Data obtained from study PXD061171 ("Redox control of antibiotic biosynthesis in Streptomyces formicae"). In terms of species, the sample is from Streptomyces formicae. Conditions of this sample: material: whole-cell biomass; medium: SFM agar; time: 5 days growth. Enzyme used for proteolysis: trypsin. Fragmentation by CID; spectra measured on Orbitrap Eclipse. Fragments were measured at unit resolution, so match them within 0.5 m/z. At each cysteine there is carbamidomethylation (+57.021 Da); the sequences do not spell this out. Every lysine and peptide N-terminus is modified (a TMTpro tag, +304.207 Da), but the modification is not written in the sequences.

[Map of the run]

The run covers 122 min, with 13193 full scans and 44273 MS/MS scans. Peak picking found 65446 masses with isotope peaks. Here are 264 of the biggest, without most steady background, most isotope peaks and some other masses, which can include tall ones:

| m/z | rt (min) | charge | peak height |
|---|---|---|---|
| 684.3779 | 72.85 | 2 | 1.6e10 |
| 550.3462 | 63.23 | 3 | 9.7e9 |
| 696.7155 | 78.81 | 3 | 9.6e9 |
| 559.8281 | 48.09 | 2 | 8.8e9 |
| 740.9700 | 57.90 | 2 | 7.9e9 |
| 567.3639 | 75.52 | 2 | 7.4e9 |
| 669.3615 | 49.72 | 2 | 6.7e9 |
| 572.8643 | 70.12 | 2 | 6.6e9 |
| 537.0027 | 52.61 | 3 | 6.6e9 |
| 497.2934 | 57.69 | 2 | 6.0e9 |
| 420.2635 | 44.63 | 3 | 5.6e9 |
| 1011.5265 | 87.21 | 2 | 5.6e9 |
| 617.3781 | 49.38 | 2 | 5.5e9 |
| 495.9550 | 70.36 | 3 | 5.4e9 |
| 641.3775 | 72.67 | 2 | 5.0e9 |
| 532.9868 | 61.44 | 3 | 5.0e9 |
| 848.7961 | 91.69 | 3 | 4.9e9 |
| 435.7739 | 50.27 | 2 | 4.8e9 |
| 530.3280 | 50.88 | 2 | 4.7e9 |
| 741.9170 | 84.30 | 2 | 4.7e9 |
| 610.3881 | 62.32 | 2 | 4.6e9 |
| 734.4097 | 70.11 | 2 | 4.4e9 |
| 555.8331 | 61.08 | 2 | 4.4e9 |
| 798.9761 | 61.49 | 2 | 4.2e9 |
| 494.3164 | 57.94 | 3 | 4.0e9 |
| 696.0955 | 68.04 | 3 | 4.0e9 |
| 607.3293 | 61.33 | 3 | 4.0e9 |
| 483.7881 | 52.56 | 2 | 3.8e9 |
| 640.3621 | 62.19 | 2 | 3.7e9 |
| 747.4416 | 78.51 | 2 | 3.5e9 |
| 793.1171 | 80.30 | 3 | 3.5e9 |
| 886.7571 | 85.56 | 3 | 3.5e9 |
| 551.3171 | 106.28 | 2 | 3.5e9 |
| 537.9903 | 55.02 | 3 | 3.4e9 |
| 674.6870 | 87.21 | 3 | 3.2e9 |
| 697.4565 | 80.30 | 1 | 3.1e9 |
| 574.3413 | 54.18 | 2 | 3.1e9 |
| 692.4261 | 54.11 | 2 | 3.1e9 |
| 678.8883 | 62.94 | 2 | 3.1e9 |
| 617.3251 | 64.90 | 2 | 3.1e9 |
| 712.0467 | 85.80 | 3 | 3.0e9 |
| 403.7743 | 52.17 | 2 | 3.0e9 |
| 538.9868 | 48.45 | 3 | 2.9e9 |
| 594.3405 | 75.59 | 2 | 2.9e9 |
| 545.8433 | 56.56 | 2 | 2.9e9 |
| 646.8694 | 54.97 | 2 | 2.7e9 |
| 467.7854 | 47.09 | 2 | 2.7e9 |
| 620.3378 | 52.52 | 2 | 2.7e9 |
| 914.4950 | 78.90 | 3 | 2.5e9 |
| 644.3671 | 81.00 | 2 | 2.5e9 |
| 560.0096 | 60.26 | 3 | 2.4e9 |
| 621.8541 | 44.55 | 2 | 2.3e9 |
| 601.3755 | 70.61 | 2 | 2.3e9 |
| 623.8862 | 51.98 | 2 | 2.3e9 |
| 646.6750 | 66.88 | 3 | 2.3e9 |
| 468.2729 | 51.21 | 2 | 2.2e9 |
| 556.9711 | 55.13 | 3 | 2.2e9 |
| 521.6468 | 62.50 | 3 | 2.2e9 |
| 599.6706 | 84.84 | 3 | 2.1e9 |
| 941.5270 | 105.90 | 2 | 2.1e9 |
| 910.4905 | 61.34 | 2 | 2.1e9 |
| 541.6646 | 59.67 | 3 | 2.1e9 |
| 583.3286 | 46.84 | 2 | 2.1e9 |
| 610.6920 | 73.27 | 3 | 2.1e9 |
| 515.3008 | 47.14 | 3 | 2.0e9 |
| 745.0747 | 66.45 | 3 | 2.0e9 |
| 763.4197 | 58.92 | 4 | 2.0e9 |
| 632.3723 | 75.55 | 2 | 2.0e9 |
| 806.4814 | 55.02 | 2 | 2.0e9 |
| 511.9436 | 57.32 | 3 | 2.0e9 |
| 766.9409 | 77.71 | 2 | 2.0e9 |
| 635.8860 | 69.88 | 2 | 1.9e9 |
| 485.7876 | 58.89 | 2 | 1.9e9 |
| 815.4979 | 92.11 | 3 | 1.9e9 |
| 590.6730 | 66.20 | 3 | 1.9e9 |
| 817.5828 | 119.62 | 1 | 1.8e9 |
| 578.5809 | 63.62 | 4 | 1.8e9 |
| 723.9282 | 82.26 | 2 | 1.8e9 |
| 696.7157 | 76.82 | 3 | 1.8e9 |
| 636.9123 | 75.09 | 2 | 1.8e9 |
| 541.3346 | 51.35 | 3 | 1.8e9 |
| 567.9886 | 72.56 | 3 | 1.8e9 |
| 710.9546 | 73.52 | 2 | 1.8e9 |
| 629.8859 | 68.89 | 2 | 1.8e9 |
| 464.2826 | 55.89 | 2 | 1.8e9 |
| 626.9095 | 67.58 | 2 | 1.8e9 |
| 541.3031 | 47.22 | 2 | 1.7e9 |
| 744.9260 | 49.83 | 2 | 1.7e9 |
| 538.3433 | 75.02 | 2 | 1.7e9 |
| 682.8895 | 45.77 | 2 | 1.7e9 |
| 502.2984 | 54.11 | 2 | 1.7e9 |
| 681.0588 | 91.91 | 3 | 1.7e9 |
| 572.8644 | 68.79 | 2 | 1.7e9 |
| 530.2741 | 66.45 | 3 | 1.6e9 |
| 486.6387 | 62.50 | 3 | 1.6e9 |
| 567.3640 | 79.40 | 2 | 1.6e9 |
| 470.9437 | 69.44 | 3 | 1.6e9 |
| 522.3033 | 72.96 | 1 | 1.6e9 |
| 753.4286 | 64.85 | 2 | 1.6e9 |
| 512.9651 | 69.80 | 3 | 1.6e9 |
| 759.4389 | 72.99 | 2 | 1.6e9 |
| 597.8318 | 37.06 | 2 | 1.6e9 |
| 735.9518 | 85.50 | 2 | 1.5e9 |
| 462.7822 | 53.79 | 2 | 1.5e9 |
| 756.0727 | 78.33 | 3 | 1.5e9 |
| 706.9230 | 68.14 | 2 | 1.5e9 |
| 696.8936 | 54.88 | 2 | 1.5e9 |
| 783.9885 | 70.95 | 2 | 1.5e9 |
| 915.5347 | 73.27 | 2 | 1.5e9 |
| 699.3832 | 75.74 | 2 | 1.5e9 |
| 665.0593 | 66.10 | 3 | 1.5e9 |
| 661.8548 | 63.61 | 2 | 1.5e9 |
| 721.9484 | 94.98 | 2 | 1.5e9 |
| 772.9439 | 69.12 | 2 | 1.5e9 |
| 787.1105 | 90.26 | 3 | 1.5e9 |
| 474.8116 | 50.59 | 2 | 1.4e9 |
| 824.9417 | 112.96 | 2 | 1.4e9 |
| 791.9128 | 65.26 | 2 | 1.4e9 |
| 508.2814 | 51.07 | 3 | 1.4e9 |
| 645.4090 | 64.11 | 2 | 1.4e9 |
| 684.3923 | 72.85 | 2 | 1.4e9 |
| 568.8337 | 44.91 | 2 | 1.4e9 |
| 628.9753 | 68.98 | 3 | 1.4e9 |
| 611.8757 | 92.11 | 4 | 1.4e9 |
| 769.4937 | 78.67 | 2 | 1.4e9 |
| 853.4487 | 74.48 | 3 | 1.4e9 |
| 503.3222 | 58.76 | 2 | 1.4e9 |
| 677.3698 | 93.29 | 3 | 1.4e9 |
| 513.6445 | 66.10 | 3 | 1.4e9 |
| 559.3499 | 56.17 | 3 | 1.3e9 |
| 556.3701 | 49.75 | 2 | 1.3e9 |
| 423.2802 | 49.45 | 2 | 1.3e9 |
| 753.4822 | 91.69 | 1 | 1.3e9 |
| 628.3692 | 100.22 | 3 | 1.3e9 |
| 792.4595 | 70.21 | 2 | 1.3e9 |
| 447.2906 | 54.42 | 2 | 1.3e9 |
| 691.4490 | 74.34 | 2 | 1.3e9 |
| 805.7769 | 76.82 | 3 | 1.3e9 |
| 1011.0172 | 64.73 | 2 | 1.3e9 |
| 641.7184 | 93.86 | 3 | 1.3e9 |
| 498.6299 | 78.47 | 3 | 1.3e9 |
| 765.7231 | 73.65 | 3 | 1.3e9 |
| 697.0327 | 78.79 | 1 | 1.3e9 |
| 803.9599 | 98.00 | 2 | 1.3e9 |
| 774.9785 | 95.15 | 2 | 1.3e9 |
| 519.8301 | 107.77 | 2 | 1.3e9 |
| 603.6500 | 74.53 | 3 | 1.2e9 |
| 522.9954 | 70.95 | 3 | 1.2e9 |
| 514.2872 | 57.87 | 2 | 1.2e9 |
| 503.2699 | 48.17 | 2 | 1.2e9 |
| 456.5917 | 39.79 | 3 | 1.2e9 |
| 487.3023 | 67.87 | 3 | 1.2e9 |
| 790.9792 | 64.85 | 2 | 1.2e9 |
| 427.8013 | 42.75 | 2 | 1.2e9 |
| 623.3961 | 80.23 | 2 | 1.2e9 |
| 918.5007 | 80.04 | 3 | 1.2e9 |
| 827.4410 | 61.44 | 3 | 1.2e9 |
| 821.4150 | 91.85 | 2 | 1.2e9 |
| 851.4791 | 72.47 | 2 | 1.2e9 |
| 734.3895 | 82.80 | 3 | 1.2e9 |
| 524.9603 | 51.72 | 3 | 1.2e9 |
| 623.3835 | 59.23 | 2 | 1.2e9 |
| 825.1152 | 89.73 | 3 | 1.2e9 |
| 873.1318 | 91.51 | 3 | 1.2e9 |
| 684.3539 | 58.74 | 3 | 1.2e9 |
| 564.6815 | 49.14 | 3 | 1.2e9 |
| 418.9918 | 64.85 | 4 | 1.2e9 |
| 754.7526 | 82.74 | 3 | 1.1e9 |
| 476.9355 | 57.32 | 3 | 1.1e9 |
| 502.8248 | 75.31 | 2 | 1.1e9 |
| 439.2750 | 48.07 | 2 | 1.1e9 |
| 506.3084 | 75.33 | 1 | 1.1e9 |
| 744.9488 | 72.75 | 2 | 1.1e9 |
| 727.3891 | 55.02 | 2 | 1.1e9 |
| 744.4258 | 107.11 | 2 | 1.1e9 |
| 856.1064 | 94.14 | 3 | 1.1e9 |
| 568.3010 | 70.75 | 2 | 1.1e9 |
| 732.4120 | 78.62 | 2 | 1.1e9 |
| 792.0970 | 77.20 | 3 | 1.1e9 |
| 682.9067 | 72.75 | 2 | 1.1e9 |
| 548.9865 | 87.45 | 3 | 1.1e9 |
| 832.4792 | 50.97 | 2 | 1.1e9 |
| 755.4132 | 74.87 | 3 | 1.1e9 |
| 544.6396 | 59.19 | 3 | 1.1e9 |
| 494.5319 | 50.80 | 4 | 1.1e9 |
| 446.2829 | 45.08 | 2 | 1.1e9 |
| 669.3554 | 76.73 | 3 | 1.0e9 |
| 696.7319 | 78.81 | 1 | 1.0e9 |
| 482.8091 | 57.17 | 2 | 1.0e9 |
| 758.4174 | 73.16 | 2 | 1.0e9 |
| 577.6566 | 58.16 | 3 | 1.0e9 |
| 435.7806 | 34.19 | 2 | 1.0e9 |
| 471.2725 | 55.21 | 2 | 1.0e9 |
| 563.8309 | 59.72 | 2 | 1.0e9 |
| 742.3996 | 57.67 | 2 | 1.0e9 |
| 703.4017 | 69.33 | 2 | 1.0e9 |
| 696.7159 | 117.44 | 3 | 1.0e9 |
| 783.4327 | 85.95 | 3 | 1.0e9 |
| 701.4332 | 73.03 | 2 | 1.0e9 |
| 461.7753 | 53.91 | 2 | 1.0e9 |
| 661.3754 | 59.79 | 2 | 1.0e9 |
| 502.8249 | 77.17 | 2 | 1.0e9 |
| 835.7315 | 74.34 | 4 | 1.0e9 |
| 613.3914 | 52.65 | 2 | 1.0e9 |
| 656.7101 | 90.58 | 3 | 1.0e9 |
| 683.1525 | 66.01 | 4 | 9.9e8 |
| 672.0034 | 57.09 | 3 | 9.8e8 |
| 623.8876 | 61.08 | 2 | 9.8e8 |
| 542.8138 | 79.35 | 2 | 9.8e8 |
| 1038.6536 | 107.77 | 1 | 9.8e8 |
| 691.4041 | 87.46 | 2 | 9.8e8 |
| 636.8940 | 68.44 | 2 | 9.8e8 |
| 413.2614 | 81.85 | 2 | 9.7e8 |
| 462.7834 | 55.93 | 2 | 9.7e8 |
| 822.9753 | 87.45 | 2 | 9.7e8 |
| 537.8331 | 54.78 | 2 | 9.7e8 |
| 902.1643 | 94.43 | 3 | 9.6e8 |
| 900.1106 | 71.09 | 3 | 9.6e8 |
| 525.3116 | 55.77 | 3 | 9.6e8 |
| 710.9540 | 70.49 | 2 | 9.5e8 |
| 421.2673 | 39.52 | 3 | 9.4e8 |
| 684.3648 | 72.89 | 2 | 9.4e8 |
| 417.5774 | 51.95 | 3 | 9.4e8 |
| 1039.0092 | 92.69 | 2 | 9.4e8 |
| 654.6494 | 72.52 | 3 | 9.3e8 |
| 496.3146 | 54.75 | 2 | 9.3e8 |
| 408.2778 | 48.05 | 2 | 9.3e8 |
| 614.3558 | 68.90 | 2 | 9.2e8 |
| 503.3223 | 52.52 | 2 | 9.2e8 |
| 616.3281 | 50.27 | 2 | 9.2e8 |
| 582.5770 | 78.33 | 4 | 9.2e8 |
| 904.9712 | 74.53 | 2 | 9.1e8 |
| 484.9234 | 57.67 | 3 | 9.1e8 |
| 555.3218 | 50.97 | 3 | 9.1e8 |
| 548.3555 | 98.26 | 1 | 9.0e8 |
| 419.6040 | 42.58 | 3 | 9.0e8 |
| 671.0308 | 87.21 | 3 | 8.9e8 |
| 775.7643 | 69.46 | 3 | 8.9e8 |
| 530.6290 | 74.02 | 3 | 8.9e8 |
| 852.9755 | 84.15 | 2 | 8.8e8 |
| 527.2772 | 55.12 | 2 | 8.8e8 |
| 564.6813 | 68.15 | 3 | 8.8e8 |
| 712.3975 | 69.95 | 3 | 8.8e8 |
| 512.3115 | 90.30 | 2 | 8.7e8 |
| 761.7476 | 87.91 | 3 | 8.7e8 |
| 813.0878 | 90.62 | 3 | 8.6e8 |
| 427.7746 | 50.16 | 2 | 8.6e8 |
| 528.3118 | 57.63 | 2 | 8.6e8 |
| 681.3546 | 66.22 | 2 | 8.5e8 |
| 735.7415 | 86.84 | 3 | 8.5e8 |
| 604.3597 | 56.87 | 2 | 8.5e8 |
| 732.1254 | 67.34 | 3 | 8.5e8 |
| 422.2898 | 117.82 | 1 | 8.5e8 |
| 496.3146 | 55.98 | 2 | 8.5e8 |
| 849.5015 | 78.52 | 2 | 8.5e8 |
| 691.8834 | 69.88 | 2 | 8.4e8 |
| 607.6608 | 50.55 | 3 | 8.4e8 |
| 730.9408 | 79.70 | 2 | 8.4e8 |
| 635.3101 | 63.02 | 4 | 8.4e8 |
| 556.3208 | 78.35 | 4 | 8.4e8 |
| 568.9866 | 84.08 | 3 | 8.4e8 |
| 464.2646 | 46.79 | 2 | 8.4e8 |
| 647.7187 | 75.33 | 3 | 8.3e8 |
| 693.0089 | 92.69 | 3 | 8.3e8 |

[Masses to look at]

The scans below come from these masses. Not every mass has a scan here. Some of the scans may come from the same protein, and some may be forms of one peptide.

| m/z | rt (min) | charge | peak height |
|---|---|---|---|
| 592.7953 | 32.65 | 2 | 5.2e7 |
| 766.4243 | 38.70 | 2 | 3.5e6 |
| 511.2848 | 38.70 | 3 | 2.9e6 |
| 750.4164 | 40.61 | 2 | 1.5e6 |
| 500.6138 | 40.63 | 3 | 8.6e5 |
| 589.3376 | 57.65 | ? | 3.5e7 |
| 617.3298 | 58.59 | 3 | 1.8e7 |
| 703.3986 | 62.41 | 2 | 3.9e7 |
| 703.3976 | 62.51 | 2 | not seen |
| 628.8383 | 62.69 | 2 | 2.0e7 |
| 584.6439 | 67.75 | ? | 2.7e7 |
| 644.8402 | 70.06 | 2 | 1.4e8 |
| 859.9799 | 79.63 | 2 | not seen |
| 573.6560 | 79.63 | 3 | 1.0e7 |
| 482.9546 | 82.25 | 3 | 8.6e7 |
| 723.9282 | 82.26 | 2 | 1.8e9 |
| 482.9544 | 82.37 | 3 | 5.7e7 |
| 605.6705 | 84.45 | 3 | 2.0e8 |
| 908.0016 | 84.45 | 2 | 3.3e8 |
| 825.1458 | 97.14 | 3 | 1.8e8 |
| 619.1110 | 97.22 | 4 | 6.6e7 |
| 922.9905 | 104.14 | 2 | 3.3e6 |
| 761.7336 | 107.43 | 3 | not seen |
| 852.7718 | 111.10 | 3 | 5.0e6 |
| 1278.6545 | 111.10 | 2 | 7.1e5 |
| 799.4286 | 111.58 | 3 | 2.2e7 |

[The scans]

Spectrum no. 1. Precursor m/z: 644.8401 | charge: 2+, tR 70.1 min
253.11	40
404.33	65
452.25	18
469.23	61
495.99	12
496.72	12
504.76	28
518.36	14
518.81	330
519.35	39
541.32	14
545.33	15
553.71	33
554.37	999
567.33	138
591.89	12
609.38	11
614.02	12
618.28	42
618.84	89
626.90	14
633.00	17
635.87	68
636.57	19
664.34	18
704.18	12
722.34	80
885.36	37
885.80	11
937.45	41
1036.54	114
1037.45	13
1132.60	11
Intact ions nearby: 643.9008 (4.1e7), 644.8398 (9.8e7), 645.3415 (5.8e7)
Sequences that fit:
- VYPGTDVAY 0.99
Source protein: Uncharacterized protein (KY5_6404c, A0A291QIL1)
What each peak is: {"253.11": "y2+", "404.33": "b1+", "567.33": "b2+", "635.87": "prec-H2O++", "664.34": "b3+", "722.34": "y7+", "885.36": "y8+", "937.45": "b6+", "1036.54": "b7+", "1037.45": "b7+ isotope"}

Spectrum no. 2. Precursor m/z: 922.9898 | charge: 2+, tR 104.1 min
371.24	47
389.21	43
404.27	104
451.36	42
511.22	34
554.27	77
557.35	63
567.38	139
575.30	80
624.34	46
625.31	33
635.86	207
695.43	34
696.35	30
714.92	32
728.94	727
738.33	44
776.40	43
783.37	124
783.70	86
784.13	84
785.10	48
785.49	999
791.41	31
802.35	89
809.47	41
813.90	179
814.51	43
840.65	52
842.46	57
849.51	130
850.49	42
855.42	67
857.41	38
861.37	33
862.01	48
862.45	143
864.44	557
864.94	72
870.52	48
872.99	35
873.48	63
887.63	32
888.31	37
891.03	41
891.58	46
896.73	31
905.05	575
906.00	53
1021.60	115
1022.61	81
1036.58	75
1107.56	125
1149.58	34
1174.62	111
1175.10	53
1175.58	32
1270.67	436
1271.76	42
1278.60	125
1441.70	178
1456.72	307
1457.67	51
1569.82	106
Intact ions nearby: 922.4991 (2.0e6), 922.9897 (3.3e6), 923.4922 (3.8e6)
Against scan 1, the neutral mass is about 556.30 Da heavier. Recurring here: that scan's b1+, b2+ and b7+. Shifted by that mass: that scan's y2+ to 809.47 (y7+ here), y7+ to 1278.60 (y12+ here), y8+ to 1441.70 (y13+ here).
Sequences that fit:
- VYPGTDVAYWIGTV 0.99
Source protein: Uncharacterized protein (KY5_6404c, A0A291QIL1)
What each peak is: {"371.24": "y4-H2O+", "389.21": "y4+", "404.27": "b1+", "557.35": "y5-H2O+", "567.38": "b2+", "575.30": "y5+", "738.33": "y6+", "791.41": "y7-H2O+", "809.47": "y7+", "1036.58": "b7+", "1107.56": "b8+", "1270.67": "b9+", "1271.76": "b9+ isotope", "1278.60": "y12+", "1441.70": "y13+", "1456.72": "b10+", "1457.67": "b10+ isotope", "1569.82": "b11+"}

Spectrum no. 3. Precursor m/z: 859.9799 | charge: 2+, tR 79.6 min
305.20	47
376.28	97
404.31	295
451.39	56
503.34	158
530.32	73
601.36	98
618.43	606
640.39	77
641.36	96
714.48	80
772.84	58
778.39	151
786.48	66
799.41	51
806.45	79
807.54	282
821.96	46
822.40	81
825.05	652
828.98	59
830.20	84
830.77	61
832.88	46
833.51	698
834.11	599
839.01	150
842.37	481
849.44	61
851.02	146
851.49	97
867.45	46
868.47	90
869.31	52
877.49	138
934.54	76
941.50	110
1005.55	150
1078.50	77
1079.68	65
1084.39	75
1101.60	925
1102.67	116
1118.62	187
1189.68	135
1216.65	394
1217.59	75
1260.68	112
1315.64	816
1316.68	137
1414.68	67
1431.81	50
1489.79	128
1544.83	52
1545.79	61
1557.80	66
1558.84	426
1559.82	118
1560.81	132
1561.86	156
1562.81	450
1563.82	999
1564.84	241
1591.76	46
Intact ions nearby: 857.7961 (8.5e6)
Sequences that fit:
- VVDCVGALAAGNLR 0.99
Source protein: Uncharacterized protein (KY5_6404c, A0A291QIL1)
What each peak is: {"376.28": "a1+", "404.31": "b1+", "503.34": "b2+", "530.32": "y5+", "601.36": "y6+", "618.43": "b3+", "714.48": "y7+", "778.39": "b4+", "842.37": "y9+", "849.44": "a5+", "851.02": "prec-H2O++", "877.49": "b5+", "934.54": "b6+", "941.50": "y10+", "1005.55": "b7+", "1101.60": "y11+", "1102.67": "y11+ isotope", "1118.62": "b8+", "1189.68": "b9+", "1216.65": "y12+", "1217.59": "y12+ isotope", "1260.68": "b10+", "1315.64": "y13+", "1316.68": "y13+ isotope", "1414.68": "b12-NH3+", "1431.81": "b12+", "1544.83": "b13+", "1545.79": "b13+ isotope"}

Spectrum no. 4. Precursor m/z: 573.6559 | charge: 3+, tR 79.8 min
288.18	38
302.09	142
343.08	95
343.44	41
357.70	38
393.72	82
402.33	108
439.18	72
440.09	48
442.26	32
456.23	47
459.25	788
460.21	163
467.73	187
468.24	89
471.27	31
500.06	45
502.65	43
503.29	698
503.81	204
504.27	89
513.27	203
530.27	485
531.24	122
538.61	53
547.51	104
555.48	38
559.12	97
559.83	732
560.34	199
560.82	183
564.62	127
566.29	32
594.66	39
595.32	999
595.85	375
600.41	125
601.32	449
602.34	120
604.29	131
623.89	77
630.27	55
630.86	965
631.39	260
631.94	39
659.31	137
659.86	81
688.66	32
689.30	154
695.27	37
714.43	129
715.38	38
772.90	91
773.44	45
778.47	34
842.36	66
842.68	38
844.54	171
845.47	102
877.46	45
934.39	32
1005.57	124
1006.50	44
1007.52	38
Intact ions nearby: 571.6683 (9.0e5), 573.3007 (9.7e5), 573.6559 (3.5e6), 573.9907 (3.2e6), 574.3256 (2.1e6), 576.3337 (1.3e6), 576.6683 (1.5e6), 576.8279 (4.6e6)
Same neutral mass as scan 3, in a different charge state and at about the same time. Recurring here: scan 3's b4+, b5+, b6+, b7+, y5+, y6+, y7+ and y9+.
Sequences that fit:
- VVDCVGALAAGNLR 0.99
Source protein: Uncharacterized protein (KY5_6404c, A0A291QIL1)
What each peak is: {"288.18": "y2+", "357.70": "y7++", "393.72": "y8++", "402.33": "y3+", "442.26": "y4-NH3+", "459.25": "y4+", "460.21": "y4+ isotope", "471.27": "y10++", "503.29": "b7++ or b2+", "513.27": "y5-NH3+", "530.27": "y5+", "531.24": "y5+ isotope", "559.83": "b8++", "595.32": "b9++", "601.32": "y6+", "602.34": "y6+ isotope", "630.86": "b10++", "659.31": "b11++", "714.43": "y7+", "715.38": "y7+ isotope", "772.90": "b13++", "778.47": "b4+", "842.36": "y9+", "877.46": "b5+", "934.39": "b6+", "1005.57": "b7+", "1006.50": "b7+ isotope"}

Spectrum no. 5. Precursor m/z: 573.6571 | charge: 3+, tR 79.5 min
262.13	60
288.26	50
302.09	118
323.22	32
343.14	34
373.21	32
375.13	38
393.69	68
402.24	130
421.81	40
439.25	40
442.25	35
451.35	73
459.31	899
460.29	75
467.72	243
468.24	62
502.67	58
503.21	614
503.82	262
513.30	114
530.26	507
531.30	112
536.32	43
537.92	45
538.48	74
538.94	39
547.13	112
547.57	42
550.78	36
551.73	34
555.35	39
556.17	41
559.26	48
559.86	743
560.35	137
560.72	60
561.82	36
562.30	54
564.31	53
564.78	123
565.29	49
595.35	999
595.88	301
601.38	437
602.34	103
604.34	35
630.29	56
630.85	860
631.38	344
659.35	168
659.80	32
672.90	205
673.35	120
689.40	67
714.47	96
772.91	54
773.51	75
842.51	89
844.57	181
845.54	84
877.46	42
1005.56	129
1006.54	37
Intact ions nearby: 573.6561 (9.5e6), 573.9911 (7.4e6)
Same precursor as scan 4 and at about the same time. Recurring here: that scan's b13++, y2+, y3+, y4+, y5+, y6+, y7+ and y9+.
Sequences that fit:
- VVDCVGALAAGNLR 0.99
Source protein: Uncharacterized protein (KY5_6404c, A0A291QIL1)
What each peak is: {"288.26": "y2+", "402.24": "y3+", "421.81": "y9++", "442.25": "y4-NH3+", "459.31": "y4+", "460.29": "y4+ isotope", "503.21": "b7++", "513.30": "y5-NH3+", "530.26": "y5+", "531.30": "y5+ isotope", "559.86": "b8++", "595.35": "b9++", "601.38": "y6+", "602.34": "y6+ isotope", "630.85": "b10++", "659.35": "b11++", "714.47": "y7+", "772.91": "b13++", "842.51": "y9+", "877.46": "b5+", "1005.56": "b7+", "1006.54": "b7+ isotope"}

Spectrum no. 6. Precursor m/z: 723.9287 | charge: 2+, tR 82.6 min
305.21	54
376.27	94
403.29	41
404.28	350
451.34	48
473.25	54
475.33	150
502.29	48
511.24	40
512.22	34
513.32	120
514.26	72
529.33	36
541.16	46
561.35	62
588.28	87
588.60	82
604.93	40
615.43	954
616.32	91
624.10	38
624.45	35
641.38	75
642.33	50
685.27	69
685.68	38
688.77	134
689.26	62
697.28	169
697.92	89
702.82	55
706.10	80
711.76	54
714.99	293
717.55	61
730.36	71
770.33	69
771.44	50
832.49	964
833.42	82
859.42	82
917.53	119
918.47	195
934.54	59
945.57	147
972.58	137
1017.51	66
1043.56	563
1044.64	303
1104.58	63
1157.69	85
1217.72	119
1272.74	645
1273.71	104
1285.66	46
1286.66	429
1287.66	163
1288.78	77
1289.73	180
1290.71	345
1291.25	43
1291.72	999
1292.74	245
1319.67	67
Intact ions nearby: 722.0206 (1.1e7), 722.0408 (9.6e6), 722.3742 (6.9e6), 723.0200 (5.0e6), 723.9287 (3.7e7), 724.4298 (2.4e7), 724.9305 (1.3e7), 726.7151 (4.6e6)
Sequences that fit:
- VAIEDIVIDR 0.99
Source protein: Uncharacterized protein (KY5_6404c, A0A291QIL1)
What each peak is: {"376.27": "a1+", "403.29": "y3+", "404.28": "b1+", "475.33": "b2+", "502.29": "y4+", "513.32": "y9-H2O++", "588.28": "b3+", "615.43": "y5+", "616.32": "y5+ isotope", "714.99": "prec-H2O++", "717.55": "b4+", "730.36": "y6+", "832.49": "b5+", "833.42": "b5+ isotope", "859.42": "y7+", "917.53": "a6+", "945.57": "b6+", "972.58": "y8+", "1043.56": "y9+", "1157.69": "b8+", "1272.74": "b9+", "1273.71": "b9+ isotope"}

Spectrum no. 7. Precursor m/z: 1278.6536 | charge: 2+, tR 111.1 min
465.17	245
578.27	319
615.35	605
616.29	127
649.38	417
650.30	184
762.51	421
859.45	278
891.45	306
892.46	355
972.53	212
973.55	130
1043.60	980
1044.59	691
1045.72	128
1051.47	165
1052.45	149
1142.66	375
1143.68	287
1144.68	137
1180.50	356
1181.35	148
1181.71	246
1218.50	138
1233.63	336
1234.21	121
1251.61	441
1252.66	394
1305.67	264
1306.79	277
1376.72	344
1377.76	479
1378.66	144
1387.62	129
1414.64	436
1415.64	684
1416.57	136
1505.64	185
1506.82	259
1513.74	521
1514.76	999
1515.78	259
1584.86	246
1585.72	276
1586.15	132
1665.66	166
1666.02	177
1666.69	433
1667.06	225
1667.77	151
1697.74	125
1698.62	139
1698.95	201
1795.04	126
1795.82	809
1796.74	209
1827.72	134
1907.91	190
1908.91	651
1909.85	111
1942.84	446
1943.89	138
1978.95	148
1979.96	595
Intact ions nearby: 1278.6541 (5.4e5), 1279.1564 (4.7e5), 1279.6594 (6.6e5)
Against scan 6, this peptide measures about 1109.45 Da heavier. Shared peaks include scan 6's y5+, y7+, y8+ and y9+. Moved by the same mass: scan 6's b1+ to 1513.74 (b10+ here), b2+ to 1584.86 (b11+ here), b3+ to 1697.74 (b12+ here).
Sequences that fit:
- CLALECEAYVAIEDIVIDR 0.99
Source protein: Uncharacterized protein (KY5_6404c, A0A291QIL1)
What each peak is: {"465.17": "b1+", "578.27": "b2+", "615.35": "y5+", "616.29": "y5+ isotope", "649.38": "b3+", "650.30": "b3+ isotope", "762.51": "b4+", "859.45": "y7+", "891.45": "b5+", "972.53": "y8+", "973.55": "y8+ isotope", "1043.60": "y9+", "1044.59": "y9+ isotope", "1051.47": "b6+", "1142.66": "y10+", "1143.68": "y10+ isotope", "1180.50": "b7+", "1181.35": "b7+ isotope", "1233.63": "b8-H2O+", "1251.61": "b8+", "1252.66": "b8+ isotope", "1305.67": "y11+", "1376.72": "y12+", "1414.64": "b9+", "1505.64": "y13+", "1513.74": "b10+", "1584.86": "b11+", "1585.72": "b11+ isotope", "1665.66": "y14+", "1697.74": "b12+", "1698.62": "b12+ isotope", "1795.04": "y15+", "1907.91": "y16+", "1978.95": "y17+"}

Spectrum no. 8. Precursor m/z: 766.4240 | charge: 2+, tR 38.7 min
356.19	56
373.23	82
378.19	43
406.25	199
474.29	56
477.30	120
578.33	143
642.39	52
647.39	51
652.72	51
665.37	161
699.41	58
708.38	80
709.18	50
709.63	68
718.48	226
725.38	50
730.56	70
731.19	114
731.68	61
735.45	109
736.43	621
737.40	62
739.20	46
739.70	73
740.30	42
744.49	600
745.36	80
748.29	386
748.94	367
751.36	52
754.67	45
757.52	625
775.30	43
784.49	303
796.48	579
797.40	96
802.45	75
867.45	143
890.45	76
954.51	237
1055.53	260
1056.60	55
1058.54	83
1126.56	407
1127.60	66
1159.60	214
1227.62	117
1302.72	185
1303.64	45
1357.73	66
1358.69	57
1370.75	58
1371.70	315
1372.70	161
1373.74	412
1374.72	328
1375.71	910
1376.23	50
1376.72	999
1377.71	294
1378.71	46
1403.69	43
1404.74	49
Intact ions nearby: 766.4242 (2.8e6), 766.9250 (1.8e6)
Sequences that fit:
- TATSAPGPATPTR 0.99
Source protein: O-methyltransferase (KY5_7330, A0A291QLA8)
What each peak is: {"356.19": "y3-NH3+", "373.23": "y3+", "378.19": "a1+", "406.25": "b1+", "474.29": "y4+", "477.30": "b2+", "578.33": "b3+", "642.39": "y6+", "647.39": "b4-H2O+", "665.37": "b4+", "699.41": "y7+", "708.38": "a5+", "718.48": "b5-H2O+", "736.43": "b5+", "737.40": "b5+ isotope", "757.52": "prec-H2O++", "796.48": "y8+", "797.40": "y8+ isotope", "867.45": "y9+", "890.45": "b7+", "954.51": "y10+", "1055.53": "y11+", "1056.60": "y11+ isotope", "1058.54": "b9+", "1126.56": "y12+", "1127.60": "y12+ isotope", "1159.60": "b10+", "1357.73": "b12+", "1358.69": "b12+ isotope"}

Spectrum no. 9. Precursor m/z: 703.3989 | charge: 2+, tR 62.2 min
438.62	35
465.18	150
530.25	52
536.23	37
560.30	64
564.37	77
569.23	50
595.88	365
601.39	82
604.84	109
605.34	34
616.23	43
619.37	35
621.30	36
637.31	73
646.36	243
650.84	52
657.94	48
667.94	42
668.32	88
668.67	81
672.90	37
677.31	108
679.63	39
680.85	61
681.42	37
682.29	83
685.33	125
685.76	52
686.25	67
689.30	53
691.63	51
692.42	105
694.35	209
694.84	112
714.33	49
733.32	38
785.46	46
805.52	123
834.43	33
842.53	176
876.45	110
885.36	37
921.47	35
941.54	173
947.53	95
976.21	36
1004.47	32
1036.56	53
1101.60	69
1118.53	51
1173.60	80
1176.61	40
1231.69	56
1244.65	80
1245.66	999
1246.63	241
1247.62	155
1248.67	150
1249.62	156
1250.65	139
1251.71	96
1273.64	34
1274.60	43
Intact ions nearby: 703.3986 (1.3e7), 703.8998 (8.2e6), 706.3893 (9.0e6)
Relative to scan 3, the neutral mass is about 313.16 Da lighter. Shared peaks include scan 3's y5+, y6+, y9+ and y10+. Moved by the same mass: scan 3's b4+ to 465.18 (b1+ here), b5+ to 564.37 (b2+ here), b6+ to 621.30 (b3+ here), b7+ to 692.42 (b4+ here), b8+ to 805.52 (b5+ here).
Sequences that fit:
- CVGALAAGNLR 0.99
Source protein: Uncharacterized protein (KY5_6404c, A0A291QIL1)
What each peak is: {"465.18": "b1+", "530.25": "y5+", "564.37": "b2+", "601.39": "y6+", "621.30": "b3+", "692.42": "b4+", "694.35": "prec-H2O++", "785.46": "y8+", "805.52": "b5+", "842.53": "y9+", "876.45": "b6+", "941.54": "y10+", "947.53": "b7+", "1004.47": "b8+", "1101.60": "b9-NH3+", "1118.53": "b9+", "1231.69": "b10+"}

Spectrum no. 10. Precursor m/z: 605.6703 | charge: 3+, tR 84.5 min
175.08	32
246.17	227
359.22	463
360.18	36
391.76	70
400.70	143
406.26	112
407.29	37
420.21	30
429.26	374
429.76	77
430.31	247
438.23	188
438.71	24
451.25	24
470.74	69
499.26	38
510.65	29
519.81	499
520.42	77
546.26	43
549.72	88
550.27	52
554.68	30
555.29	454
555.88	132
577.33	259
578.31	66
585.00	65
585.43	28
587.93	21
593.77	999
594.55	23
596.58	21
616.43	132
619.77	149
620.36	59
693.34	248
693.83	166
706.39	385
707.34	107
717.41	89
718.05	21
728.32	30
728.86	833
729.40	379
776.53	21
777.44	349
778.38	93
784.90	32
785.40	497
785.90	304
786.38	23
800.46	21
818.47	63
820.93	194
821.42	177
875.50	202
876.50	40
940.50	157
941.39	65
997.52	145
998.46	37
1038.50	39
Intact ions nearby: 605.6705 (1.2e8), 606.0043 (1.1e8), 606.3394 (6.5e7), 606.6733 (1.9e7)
Sequences that fit:
- TPLTTGYAEFALAR 0.99
Source protein: Putative Zinc-containing dehydrogenase (KY5_6962, A0A291QJI8)
What each peak is: {"175.08": "y1+", "246.17": "y2+", "359.22": "y3+", "360.18": "y3+ isotope", "406.26": "b1+", "407.29": "b1+ isotope", "430.31": "y4+", "438.23": "b6++", "470.74": "y8++", "499.26": "y9++", "519.81": "b7++", "549.72": "y10++", "555.29": "b8++", "577.33": "y5+", "578.31": "y5+ isotope", "616.43": "b3+", "619.77": "b9++", "693.34": "b10++", "706.39": "y6+", "707.34": "y6+ isotope", "717.41": "b4+", "728.86": "b11++", "776.53": "b12-H2O++", "777.44": "y7+", "778.38": "y7+ isotope", "785.40": "b12++", "800.46": "b5-H2O+", "818.47": "b5+", "820.93": "b13++", "875.50": "b6+", "876.50": "b6+ isotope", "940.50": "y8+", "941.39": "y8+ isotope", "997.52": "y9+", "998.46": "y9+ isotope", "1038.50": "b7+"}

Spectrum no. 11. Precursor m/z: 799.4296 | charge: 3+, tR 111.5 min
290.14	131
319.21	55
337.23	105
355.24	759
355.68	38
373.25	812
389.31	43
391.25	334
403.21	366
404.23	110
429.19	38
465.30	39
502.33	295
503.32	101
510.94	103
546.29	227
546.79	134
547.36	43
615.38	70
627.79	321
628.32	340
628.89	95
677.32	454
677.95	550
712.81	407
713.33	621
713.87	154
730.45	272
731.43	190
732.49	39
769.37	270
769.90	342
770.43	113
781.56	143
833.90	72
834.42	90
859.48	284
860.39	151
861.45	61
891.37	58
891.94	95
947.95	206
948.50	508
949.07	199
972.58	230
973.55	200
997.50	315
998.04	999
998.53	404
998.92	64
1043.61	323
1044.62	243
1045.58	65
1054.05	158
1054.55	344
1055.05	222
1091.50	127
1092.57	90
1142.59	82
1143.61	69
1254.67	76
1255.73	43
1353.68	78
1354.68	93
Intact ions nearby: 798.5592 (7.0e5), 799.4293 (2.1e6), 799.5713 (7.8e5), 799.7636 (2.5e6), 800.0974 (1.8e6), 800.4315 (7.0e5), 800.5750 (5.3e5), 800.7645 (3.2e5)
Relative to scan 7, the neutral mass is about 160.03 Da lighter. Shared peaks include scan 7's y5+, y7+, y8+, y9+ and y10+. Moved by the same mass: scan 7's b8+ to 1091.50 (b7+ here), b9+ to 1254.67 (b8+ here), b10+ to 1353.68 (b9+ here).
Sequences that fit:
- LALECEAYVAIEDIVIDR 0.99
Source protein: Uncharacterized protein (KY5_6404c, A0A291QIL1)
What each peak is: {"290.14": "y2+", "403.21": "y3+", "404.23": "y3+ isotope", "502.33": "y4+", "503.32": "y4+ isotope", "510.94": "b6++", "546.29": "b7++", "615.38": "y5+", "677.32": "b9++", "713.33": "b10++", "730.45": "y6+", "769.90": "b11++", "834.42": "b12++", "859.48": "y7+", "860.39": "y7+ isotope", "891.94": "b13++", "947.95": "b14++", "972.58": "y8+", "997.50": "b15++", "1043.61": "y9+", "1044.62": "y9+ isotope", "1054.55": "b16++", "1091.50": "b7+", "1092.57": "b7+ isotope", "1142.59": "y10+", "1143.61": "y10+ isotope", "1254.67": "b8+", "1255.73": "b8+ isotope", "1353.68": "b9+"}

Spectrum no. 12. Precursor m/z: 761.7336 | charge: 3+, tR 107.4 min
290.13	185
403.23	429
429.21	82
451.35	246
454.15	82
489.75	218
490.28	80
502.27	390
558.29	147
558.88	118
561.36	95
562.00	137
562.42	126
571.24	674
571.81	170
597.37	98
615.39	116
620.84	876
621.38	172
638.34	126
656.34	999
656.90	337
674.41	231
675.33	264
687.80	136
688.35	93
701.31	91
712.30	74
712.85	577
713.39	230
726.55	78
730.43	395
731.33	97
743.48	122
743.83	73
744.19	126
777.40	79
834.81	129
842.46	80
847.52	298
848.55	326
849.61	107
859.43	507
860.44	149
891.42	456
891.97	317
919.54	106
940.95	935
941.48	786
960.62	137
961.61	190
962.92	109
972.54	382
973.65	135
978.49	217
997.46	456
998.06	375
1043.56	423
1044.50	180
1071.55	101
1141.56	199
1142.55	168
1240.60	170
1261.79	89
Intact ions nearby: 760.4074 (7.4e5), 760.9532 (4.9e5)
Compared with scan 11, the neutral mass is about 113.09 Da lighter. Recurring here: that scan's y2+, y3+, y4+, y5+, y6+, y7+, y8+ and y9+. Shifted by that mass, divided by the ion's charge: that scan's b7+ to 978.49 (b6+ here), b8+ to 1141.56 (b7+ here), b9+ to 1240.60 (b8+ here), b9++ to 620.84 (b8++ here), b10++ to 656.34 (b9++ here).
Sequences that fit:
- ALECEAYVAIEDIVIDR 0.99
Source protein: Uncharacterized protein (KY5_6404c, A0A291QIL1)
What each peak is: {"290.13": "y2+", "403.23": "y3+", "502.27": "y4+", "571.81": "y10++", "597.37": "y5-H2O+", "615.39": "y5+", "620.84": "b8++", "656.34": "b9++", "712.30": "y6-H2O+", "712.85": "b10++", "730.43": "y6+", "731.33": "y6+ isotope", "777.40": "b11++", "834.81": "b12++", "842.46": "y7-NH3+", "859.43": "y7+", "860.44": "y7+ isotope", "891.42": "b13++", "940.95": "b14++", "972.54": "y8+", "973.65": "y8+ isotope", "978.49": "b6+", "997.46": "b15++", "1043.56": "y9+", "1044.50": "y9+ isotope", "1141.56": "b7+", "1240.60": "b8+"}

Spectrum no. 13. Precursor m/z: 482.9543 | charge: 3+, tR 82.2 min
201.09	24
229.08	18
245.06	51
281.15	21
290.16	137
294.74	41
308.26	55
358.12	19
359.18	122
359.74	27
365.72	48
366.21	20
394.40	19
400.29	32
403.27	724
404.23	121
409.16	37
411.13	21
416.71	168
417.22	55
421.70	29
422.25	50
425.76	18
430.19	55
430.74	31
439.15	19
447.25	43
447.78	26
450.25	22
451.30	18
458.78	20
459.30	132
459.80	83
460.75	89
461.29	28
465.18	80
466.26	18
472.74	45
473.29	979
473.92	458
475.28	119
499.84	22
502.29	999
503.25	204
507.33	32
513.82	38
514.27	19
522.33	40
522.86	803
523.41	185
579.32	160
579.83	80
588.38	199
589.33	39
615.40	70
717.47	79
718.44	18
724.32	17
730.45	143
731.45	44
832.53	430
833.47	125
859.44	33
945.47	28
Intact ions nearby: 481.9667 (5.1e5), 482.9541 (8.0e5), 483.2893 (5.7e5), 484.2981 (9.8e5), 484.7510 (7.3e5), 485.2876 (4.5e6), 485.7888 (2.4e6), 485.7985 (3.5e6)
The same neutral mass as scan 6, at another charge and at about the same time. Shared peaks include scan 6's b4+, b5+, b6+, y3+, y4+, y5+, y6+ and y7+.
Sequences that fit:
- VAIEDIVIDR 0.99
Source protein: Uncharacterized protein (KY5_6404c, A0A291QIL1)
What each peak is: {"290.16": "y2+", "308.26": "y5++", "365.72": "y6++", "403.27": "y3+", "416.71": "b5++", "430.19": "y7++", "447.25": "a2+", "473.29": "b6++", "475.28": "b2+", "502.29": "y4+", "503.25": "y4+ isotope", "522.33": "y9++", "579.32": "b8++", "588.38": "b3+", "589.33": "b3+ isotope", "615.40": "y5+", "717.47": "b4+", "718.44": "b4+ isotope", "730.45": "y6+", "731.45": "y6+ isotope", "832.53": "b5+", "833.47": "b5+ isotope", "859.44": "y7+", "945.47": "b6+"}

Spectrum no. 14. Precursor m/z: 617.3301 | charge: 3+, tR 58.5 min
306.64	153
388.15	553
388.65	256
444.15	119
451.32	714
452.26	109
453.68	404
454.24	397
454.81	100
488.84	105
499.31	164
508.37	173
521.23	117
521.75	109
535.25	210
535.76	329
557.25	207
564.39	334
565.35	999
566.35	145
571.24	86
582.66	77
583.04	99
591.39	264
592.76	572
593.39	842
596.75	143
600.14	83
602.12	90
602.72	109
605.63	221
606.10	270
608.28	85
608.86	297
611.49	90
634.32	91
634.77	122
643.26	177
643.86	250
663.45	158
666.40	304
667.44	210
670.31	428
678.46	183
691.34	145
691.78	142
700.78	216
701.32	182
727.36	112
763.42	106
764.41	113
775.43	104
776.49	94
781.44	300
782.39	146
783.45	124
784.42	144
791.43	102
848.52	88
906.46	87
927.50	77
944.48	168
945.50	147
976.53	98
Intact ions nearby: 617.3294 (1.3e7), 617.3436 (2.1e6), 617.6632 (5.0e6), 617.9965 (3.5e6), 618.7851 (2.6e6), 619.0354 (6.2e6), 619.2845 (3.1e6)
Sequences that fit:
- GHLYMYDTNK 0.99
Source protein: Uncharacterized protein (KY5_6404c, A0A291QIL1)
What each peak is: {"388.15": "b4++", "451.32": "y1+", "452.26": "y1+ isotope", "453.68": "b5++", "499.31": "b2+", "535.76": "b6++", "565.35": "y2+", "566.35": "y2+ isotope", "592.76": "b7++", "643.26": "b8++", "666.40": "y3+", "763.42": "y4-H2O+", "764.41": "y4-NH3+", "775.43": "b4+", "781.44": "y4+", "782.39": "y4+ isotope", "906.46": "b5+", "927.50": "y5-NH3+", "944.48": "y5+"}

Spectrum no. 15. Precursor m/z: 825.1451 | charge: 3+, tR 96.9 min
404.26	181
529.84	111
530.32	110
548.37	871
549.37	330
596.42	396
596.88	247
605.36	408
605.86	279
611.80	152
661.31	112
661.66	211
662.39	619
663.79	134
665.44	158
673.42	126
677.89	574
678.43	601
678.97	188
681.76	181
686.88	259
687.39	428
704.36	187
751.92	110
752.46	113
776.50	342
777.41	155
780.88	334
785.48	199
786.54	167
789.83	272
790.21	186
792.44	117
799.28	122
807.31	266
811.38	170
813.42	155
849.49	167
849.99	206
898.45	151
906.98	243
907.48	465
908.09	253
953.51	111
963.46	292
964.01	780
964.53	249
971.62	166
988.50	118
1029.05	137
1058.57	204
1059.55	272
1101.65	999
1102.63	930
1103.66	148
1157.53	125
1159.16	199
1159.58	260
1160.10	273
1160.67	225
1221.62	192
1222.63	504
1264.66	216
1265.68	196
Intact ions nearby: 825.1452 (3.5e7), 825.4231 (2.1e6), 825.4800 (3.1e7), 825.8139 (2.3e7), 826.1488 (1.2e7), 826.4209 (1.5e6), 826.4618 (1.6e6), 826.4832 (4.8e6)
Sequences that fit:
- LPELLTHTYPLDDLPK 0.99
Source protein: Putative Zinc-containing dehydrogenase (KY5_6962, A0A291QJI8)
What each peak is: {"530.32": "y2-H2O+", "548.37": "y2+", "549.37": "y2+ isotope", "596.42": "b8-H2O++", "605.36": "b8++", "661.66": "y3+", "677.89": "b9-H2O++", "687.39": "b9++", "751.92": "y10++", "776.50": "y4+", "777.41": "y4+ isotope", "792.44": "b11++", "849.49": "b12++", "907.48": "b13++", "953.51": "b6-H2O+", "964.01": "b14++", "971.62": "b6+", "1029.05": "y15++", "1101.65": "y7+", "1264.66": "y8+", "1265.68": "y8+ isotope"}

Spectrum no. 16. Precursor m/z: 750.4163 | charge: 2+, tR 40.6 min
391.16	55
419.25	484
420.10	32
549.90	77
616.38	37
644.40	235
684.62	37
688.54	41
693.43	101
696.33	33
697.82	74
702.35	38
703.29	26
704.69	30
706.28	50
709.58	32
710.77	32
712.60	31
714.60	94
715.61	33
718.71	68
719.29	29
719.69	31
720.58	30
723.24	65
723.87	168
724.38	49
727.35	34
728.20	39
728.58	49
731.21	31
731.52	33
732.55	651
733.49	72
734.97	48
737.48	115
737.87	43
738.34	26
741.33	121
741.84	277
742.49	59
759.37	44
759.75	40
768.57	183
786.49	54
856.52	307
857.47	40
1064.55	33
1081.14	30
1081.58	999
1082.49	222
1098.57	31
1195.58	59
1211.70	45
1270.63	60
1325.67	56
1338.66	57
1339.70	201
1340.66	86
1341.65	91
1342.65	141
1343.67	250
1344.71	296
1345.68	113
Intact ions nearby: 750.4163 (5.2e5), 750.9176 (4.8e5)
Sequences that fit:
- NPQPTANAINR 0.99
Source protein: DUF218 domain-containing protein (KY5_0133c, A0A291Q0F4)
What each peak is: {"419.25": "b1+", "420.10": "b1+ isotope", "616.38": "a3+", "644.40": "b3+", "759.37": "y7+", "856.52": "y8+", "857.47": "y8+ isotope", "1064.55": "y10-NH3+", "1081.58": "y10+", "1082.49": "y10+ isotope", "1098.57": "b8+", "1211.70": "b9+", "1325.67": "b10+"}

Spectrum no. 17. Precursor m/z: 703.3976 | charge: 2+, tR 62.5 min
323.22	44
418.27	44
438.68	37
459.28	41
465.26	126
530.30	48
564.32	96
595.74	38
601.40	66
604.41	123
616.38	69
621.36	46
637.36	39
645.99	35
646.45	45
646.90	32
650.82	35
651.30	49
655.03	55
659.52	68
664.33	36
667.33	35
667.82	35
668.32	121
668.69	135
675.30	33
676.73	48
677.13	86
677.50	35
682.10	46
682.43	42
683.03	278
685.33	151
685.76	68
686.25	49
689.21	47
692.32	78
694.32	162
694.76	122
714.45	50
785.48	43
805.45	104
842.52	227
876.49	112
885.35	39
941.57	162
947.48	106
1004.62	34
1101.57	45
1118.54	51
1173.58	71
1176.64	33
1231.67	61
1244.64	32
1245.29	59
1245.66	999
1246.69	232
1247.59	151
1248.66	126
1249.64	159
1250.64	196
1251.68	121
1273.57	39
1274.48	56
Same precursor as scan 9 and at about the same time. Shared peaks include scan 9's b8+, b9+, b10+, y5+, y6+, y8+, y9+ and y10+.
Sequences that fit:
- CVGALAAGNLR 0.99
Source protein: Uncharacterized protein (KY5_6404c, A0A291QIL1)
What each peak is: {"459.28": "y4+", "465.26": "b1+", "530.30": "y5+", "564.32": "b2+", "601.40": "y6+", "621.36": "b3+", "664.33": "a4+", "692.32": "b4+", "694.32": "prec-H2O++", "714.45": "y7+", "785.48": "y8+", "805.45": "b5+", "842.52": "y9+", "876.49": "b6+", "941.57": "y10+", "947.48": "b7+", "1004.62": "b8+", "1101.57": "b9-NH3+", "1118.54": "b9+", "1231.67": "b10+"}

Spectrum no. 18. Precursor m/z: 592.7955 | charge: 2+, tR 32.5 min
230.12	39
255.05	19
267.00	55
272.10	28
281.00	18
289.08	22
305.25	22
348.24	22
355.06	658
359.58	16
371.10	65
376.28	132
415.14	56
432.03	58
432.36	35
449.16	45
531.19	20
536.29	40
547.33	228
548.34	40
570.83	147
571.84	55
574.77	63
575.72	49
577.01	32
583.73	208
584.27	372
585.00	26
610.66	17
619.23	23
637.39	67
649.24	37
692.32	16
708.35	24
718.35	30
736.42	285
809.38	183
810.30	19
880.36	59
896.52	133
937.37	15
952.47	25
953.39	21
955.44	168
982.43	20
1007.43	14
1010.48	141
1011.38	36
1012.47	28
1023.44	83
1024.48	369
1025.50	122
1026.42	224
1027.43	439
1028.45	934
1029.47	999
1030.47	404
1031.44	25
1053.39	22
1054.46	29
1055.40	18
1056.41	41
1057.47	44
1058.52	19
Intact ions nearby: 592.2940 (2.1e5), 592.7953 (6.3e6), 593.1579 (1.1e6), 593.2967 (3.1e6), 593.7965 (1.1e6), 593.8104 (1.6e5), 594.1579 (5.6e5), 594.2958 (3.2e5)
Sequences that fit:
- ACTVCNR 0.99
Source protein: Putative Zinc-containing dehydrogenase (KY5_6962, A0A291QJI8)
What each peak is: {"272.10": "y2-NH3+", "289.08": "y2+", "348.24": "a1+", "376.28": "b1+", "449.16": "y3+", "536.29": "b2+", "583.73": "prec-H2O++", "637.39": "b3+", "718.35": "b4-H2O+", "736.42": "b4+", "809.38": "y6+", "810.30": "y6+ isotope", "896.52": "b5+", "1010.48": "b6+", "1011.38": "b6+ isotope"}

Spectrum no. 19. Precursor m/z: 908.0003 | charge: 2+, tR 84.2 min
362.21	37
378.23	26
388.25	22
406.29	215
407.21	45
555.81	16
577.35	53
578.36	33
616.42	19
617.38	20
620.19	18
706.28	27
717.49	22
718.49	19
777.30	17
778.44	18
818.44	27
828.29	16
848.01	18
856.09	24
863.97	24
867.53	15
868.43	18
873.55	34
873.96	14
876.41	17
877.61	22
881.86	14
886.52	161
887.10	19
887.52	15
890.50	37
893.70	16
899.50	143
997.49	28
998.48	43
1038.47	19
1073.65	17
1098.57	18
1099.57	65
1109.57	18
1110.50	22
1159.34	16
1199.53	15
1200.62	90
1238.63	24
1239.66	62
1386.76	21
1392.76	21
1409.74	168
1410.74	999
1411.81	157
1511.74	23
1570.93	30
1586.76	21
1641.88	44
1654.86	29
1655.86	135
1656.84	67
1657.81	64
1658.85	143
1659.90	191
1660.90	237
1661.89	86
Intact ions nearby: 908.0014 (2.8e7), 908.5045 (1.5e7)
The same neutral mass as scan 10, at another charge and at about the same time. Shared peaks include that scan's b1+, b4+, b5+, y5+, y6+ and y9+.
Sequences that fit:
- TPLTTGYAEFALAR 0.99
Source protein: Putative Zinc-containing dehydrogenase (KY5_6962, A0A291QJI8)
What each peak is: {"378.23": "a1+", "406.29": "b1+", "407.21": "b1+ isotope", "577.35": "y5+", "706.28": "y6+", "717.49": "b4+", "818.44": "b5+", "997.49": "y9+", "1109.57": "b8+", "1238.63": "b9+", "1392.76": "y13-NH3+", "1409.74": "y13+"}

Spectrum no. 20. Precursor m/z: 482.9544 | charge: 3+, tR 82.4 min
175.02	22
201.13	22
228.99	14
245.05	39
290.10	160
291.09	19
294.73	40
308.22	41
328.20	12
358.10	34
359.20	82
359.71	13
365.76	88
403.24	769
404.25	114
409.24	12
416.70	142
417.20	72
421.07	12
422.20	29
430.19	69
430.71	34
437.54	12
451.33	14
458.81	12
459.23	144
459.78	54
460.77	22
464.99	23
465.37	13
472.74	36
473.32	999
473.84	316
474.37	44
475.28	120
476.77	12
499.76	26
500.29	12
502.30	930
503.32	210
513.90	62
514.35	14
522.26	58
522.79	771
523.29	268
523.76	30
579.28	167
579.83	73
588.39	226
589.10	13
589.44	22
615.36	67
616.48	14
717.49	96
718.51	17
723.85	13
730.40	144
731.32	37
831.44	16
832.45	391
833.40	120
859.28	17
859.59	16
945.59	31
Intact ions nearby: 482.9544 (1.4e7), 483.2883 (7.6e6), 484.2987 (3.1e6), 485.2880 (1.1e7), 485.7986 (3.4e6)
The same precursor as scan 13 and at about the same time. Recurring here: that scan's y3+, y4+, y5+, y5++, y6+, y6++, y7++ and y9++.
Sequences that fit:
- VAIEDIVIDR 0.99
Source protein: Uncharacterized protein (KY5_6404c, A0A291QIL1)
What each peak is: {"175.02": "y1+", "290.10": "y2+", "308.22": "y5++", "359.20": "b4++", "365.76": "y6++", "403.24": "y3+", "416.70": "b5++", "430.19": "y7++", "473.32": "b6++", "475.28": "b2+", "502.30": "y4+", "503.32": "y4+ isotope", "522.26": "y9++", "523.29": "b7++", "579.28": "b8++", "588.39": "b3+", "615.36": "y5+", "616.48": "y5+ isotope", "717.49": "b4+", "718.51": "b4+ isotope", "730.40": "y6+", "731.32": "y6+ isotope", "832.45": "b5+", "833.40": "b5+ isotope", "945.59": "b6+"}

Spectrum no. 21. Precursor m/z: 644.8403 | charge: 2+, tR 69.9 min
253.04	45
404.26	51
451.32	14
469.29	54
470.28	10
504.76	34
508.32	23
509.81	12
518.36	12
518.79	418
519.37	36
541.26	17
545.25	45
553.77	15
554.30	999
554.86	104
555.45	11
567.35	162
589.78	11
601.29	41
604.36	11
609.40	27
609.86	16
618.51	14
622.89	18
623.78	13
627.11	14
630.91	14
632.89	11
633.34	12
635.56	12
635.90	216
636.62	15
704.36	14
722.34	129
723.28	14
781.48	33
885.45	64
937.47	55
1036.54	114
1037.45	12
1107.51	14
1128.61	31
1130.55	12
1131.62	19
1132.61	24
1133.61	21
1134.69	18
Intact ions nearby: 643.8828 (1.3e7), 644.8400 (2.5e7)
The same precursor as scan 1 and at about the same time. Shared peaks include scan 1's b1+, b2+, b6+, b7+, y2+, y7+ and y8+.
Sequences that fit:
- VYPGTDVAY 0.99
Source protein: Uncharacterized protein (KY5_6404c, A0A291QIL1)
What each peak is: {"253.04": "y2+", "404.26": "b1+", "567.35": "b2+", "635.90": "prec-H2O++", "722.34": "y7+", "723.28": "y7+ isotope", "885.45": "y8+", "937.47": "b6+", "1036.54": "b7+", "1037.45": "b7+ isotope"}

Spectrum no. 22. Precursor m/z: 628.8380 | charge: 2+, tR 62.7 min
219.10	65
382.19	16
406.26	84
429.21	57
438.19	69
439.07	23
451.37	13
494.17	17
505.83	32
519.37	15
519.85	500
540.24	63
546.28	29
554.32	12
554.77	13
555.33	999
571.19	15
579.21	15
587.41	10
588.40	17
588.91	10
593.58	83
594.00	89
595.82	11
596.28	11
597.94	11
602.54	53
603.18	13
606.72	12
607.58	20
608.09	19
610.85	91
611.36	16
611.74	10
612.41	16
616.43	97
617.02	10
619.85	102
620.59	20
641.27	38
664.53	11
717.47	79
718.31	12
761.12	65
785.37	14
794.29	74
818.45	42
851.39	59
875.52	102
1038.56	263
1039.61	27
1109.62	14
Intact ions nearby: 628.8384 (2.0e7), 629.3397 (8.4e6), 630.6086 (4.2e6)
Relative to scan 19, this peptide measures about 558.32 Da lighter. Shared peaks include scan 19's b1+, b4+, b5+ and b8+. Shifted by that mass: scan 19's y13+ to 851.39 (y8+ here).
Sequences that fit:
- TPLTTGYAE 0.99
Source protein: Putative Zinc-containing dehydrogenase (KY5_6962, A0A291QJI8)
What each peak is: {"219.10": "y2+", "382.19": "y3+", "406.26": "b1+", "540.24": "y5+", "616.43": "b3+", "619.85": "prec-H2O++", "641.27": "y6+", "717.47": "b4+", "718.31": "b4+ isotope", "818.45": "b5+", "851.39": "y8+", "875.52": "b6+", "1038.56": "b7+", "1039.61": "b7+ isotope", "1109.62": "b8+"}

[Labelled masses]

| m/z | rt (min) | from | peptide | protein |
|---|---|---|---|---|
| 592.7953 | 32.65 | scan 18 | ACTVCNR | Putative Zinc-containing dehydrogenase (A0A291QJI8) |
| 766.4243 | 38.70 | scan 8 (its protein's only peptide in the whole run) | TATSAPGPATPTR | O-methyltransferase (A0A291QLA8) (rests on one peptide) |
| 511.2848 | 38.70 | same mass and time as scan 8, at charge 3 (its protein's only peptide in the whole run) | TATSAPGPATPTR | O-methyltransferase (A0A291QLA8) (rests on one peptide) |
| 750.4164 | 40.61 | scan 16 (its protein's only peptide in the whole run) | NPQPTANAINR | DUF218 domain-containing protein (A0A291Q0F4) (rests on one peptide) |
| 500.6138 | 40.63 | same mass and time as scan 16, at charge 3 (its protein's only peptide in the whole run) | NPQPTANAINR | DUF218 domain-containing protein (A0A291Q0F4) (rests on one peptide) |
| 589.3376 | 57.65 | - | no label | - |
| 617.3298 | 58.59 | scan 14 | GHLYMYDTNK | Uncharacterized protein (A0A291QIL1) |
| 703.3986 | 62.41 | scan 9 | CVGALAAGNLR | Uncharacterized protein (A0A291QIL1) |
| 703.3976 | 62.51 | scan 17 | CVGALAAGNLR | Uncharacterized protein (A0A291QIL1) |
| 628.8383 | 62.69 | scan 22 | TPLTTGYAE | Putative Zinc-containing dehydrogenase (A0A291QJI8) |
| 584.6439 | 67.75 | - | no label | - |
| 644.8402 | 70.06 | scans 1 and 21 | VYPGTDVAY | Uncharacterized protein (A0A291QIL1) |
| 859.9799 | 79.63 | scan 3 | VVDCVGALAAGNLR | Uncharacterized protein (A0A291QIL1) |
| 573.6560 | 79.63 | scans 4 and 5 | VVDCVGALAAGNLR | Uncharacterized protein (A0A291QIL1) |
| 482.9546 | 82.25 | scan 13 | VAIEDIVIDR | Uncharacterized protein (A0A291QIL1) |
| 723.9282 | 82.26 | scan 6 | VAIEDIVIDR | Uncharacterized protein (A0A291QIL1) |
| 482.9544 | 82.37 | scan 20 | VAIEDIVIDR | Uncharacterized protein (A0A291QIL1) |
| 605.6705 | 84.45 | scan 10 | TPLTTGYAEFALAR | Putative Zinc-containing dehydrogenase (A0A291QJI8) |
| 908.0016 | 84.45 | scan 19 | TPLTTGYAEFALAR | Putative Zinc-containing dehydrogenase (A0A291QJI8) |
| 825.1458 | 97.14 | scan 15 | LPELLTHTYPLDDLPK | Putative Zinc-containing dehydrogenase (A0A291QJI8) |
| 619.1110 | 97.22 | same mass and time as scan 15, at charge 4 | LPELLTHTYPLDDLPK | Putative Zinc-containing dehydrogenase (A0A291QJI8) |
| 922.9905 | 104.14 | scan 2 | VYPGTDVAYWIGTV | Uncharacterized protein (A0A291QIL1) |
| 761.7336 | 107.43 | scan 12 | ALECEAYVAIEDIVIDR | Uncharacterized protein (A0A291QIL1) |
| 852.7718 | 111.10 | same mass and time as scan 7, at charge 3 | CLALECEAYVAIEDIVIDR | Uncharacterized protein (A0A291QIL1) |
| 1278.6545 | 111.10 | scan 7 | CLALECEAYVAIEDIVIDR | Uncharacterized protein (A0A291QIL1) |
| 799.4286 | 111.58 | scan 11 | LALECEAYVAIEDIVIDR | Uncharacterized protein (A0A291QIL1) |

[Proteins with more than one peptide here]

- Scans 1, 2, 3, 4, 5, 6, 7, 9, 11, 12, 13, 14, 17, 20 and 21: 9 peptides of Uncharacterized protein (KY5_6404c, A0A291QIL1). These scans cover residues 20-43, 69-87 and 96-109 of its 142 residues.
- Scans 10, 15, 18, 19 and 22: 4 peptides of Putative Zinc-containing dehydrogenase (KY5_6962, A0A291QJI8). These scans cover residues 82-88, 136-149 and 332-347 of its 381 residues.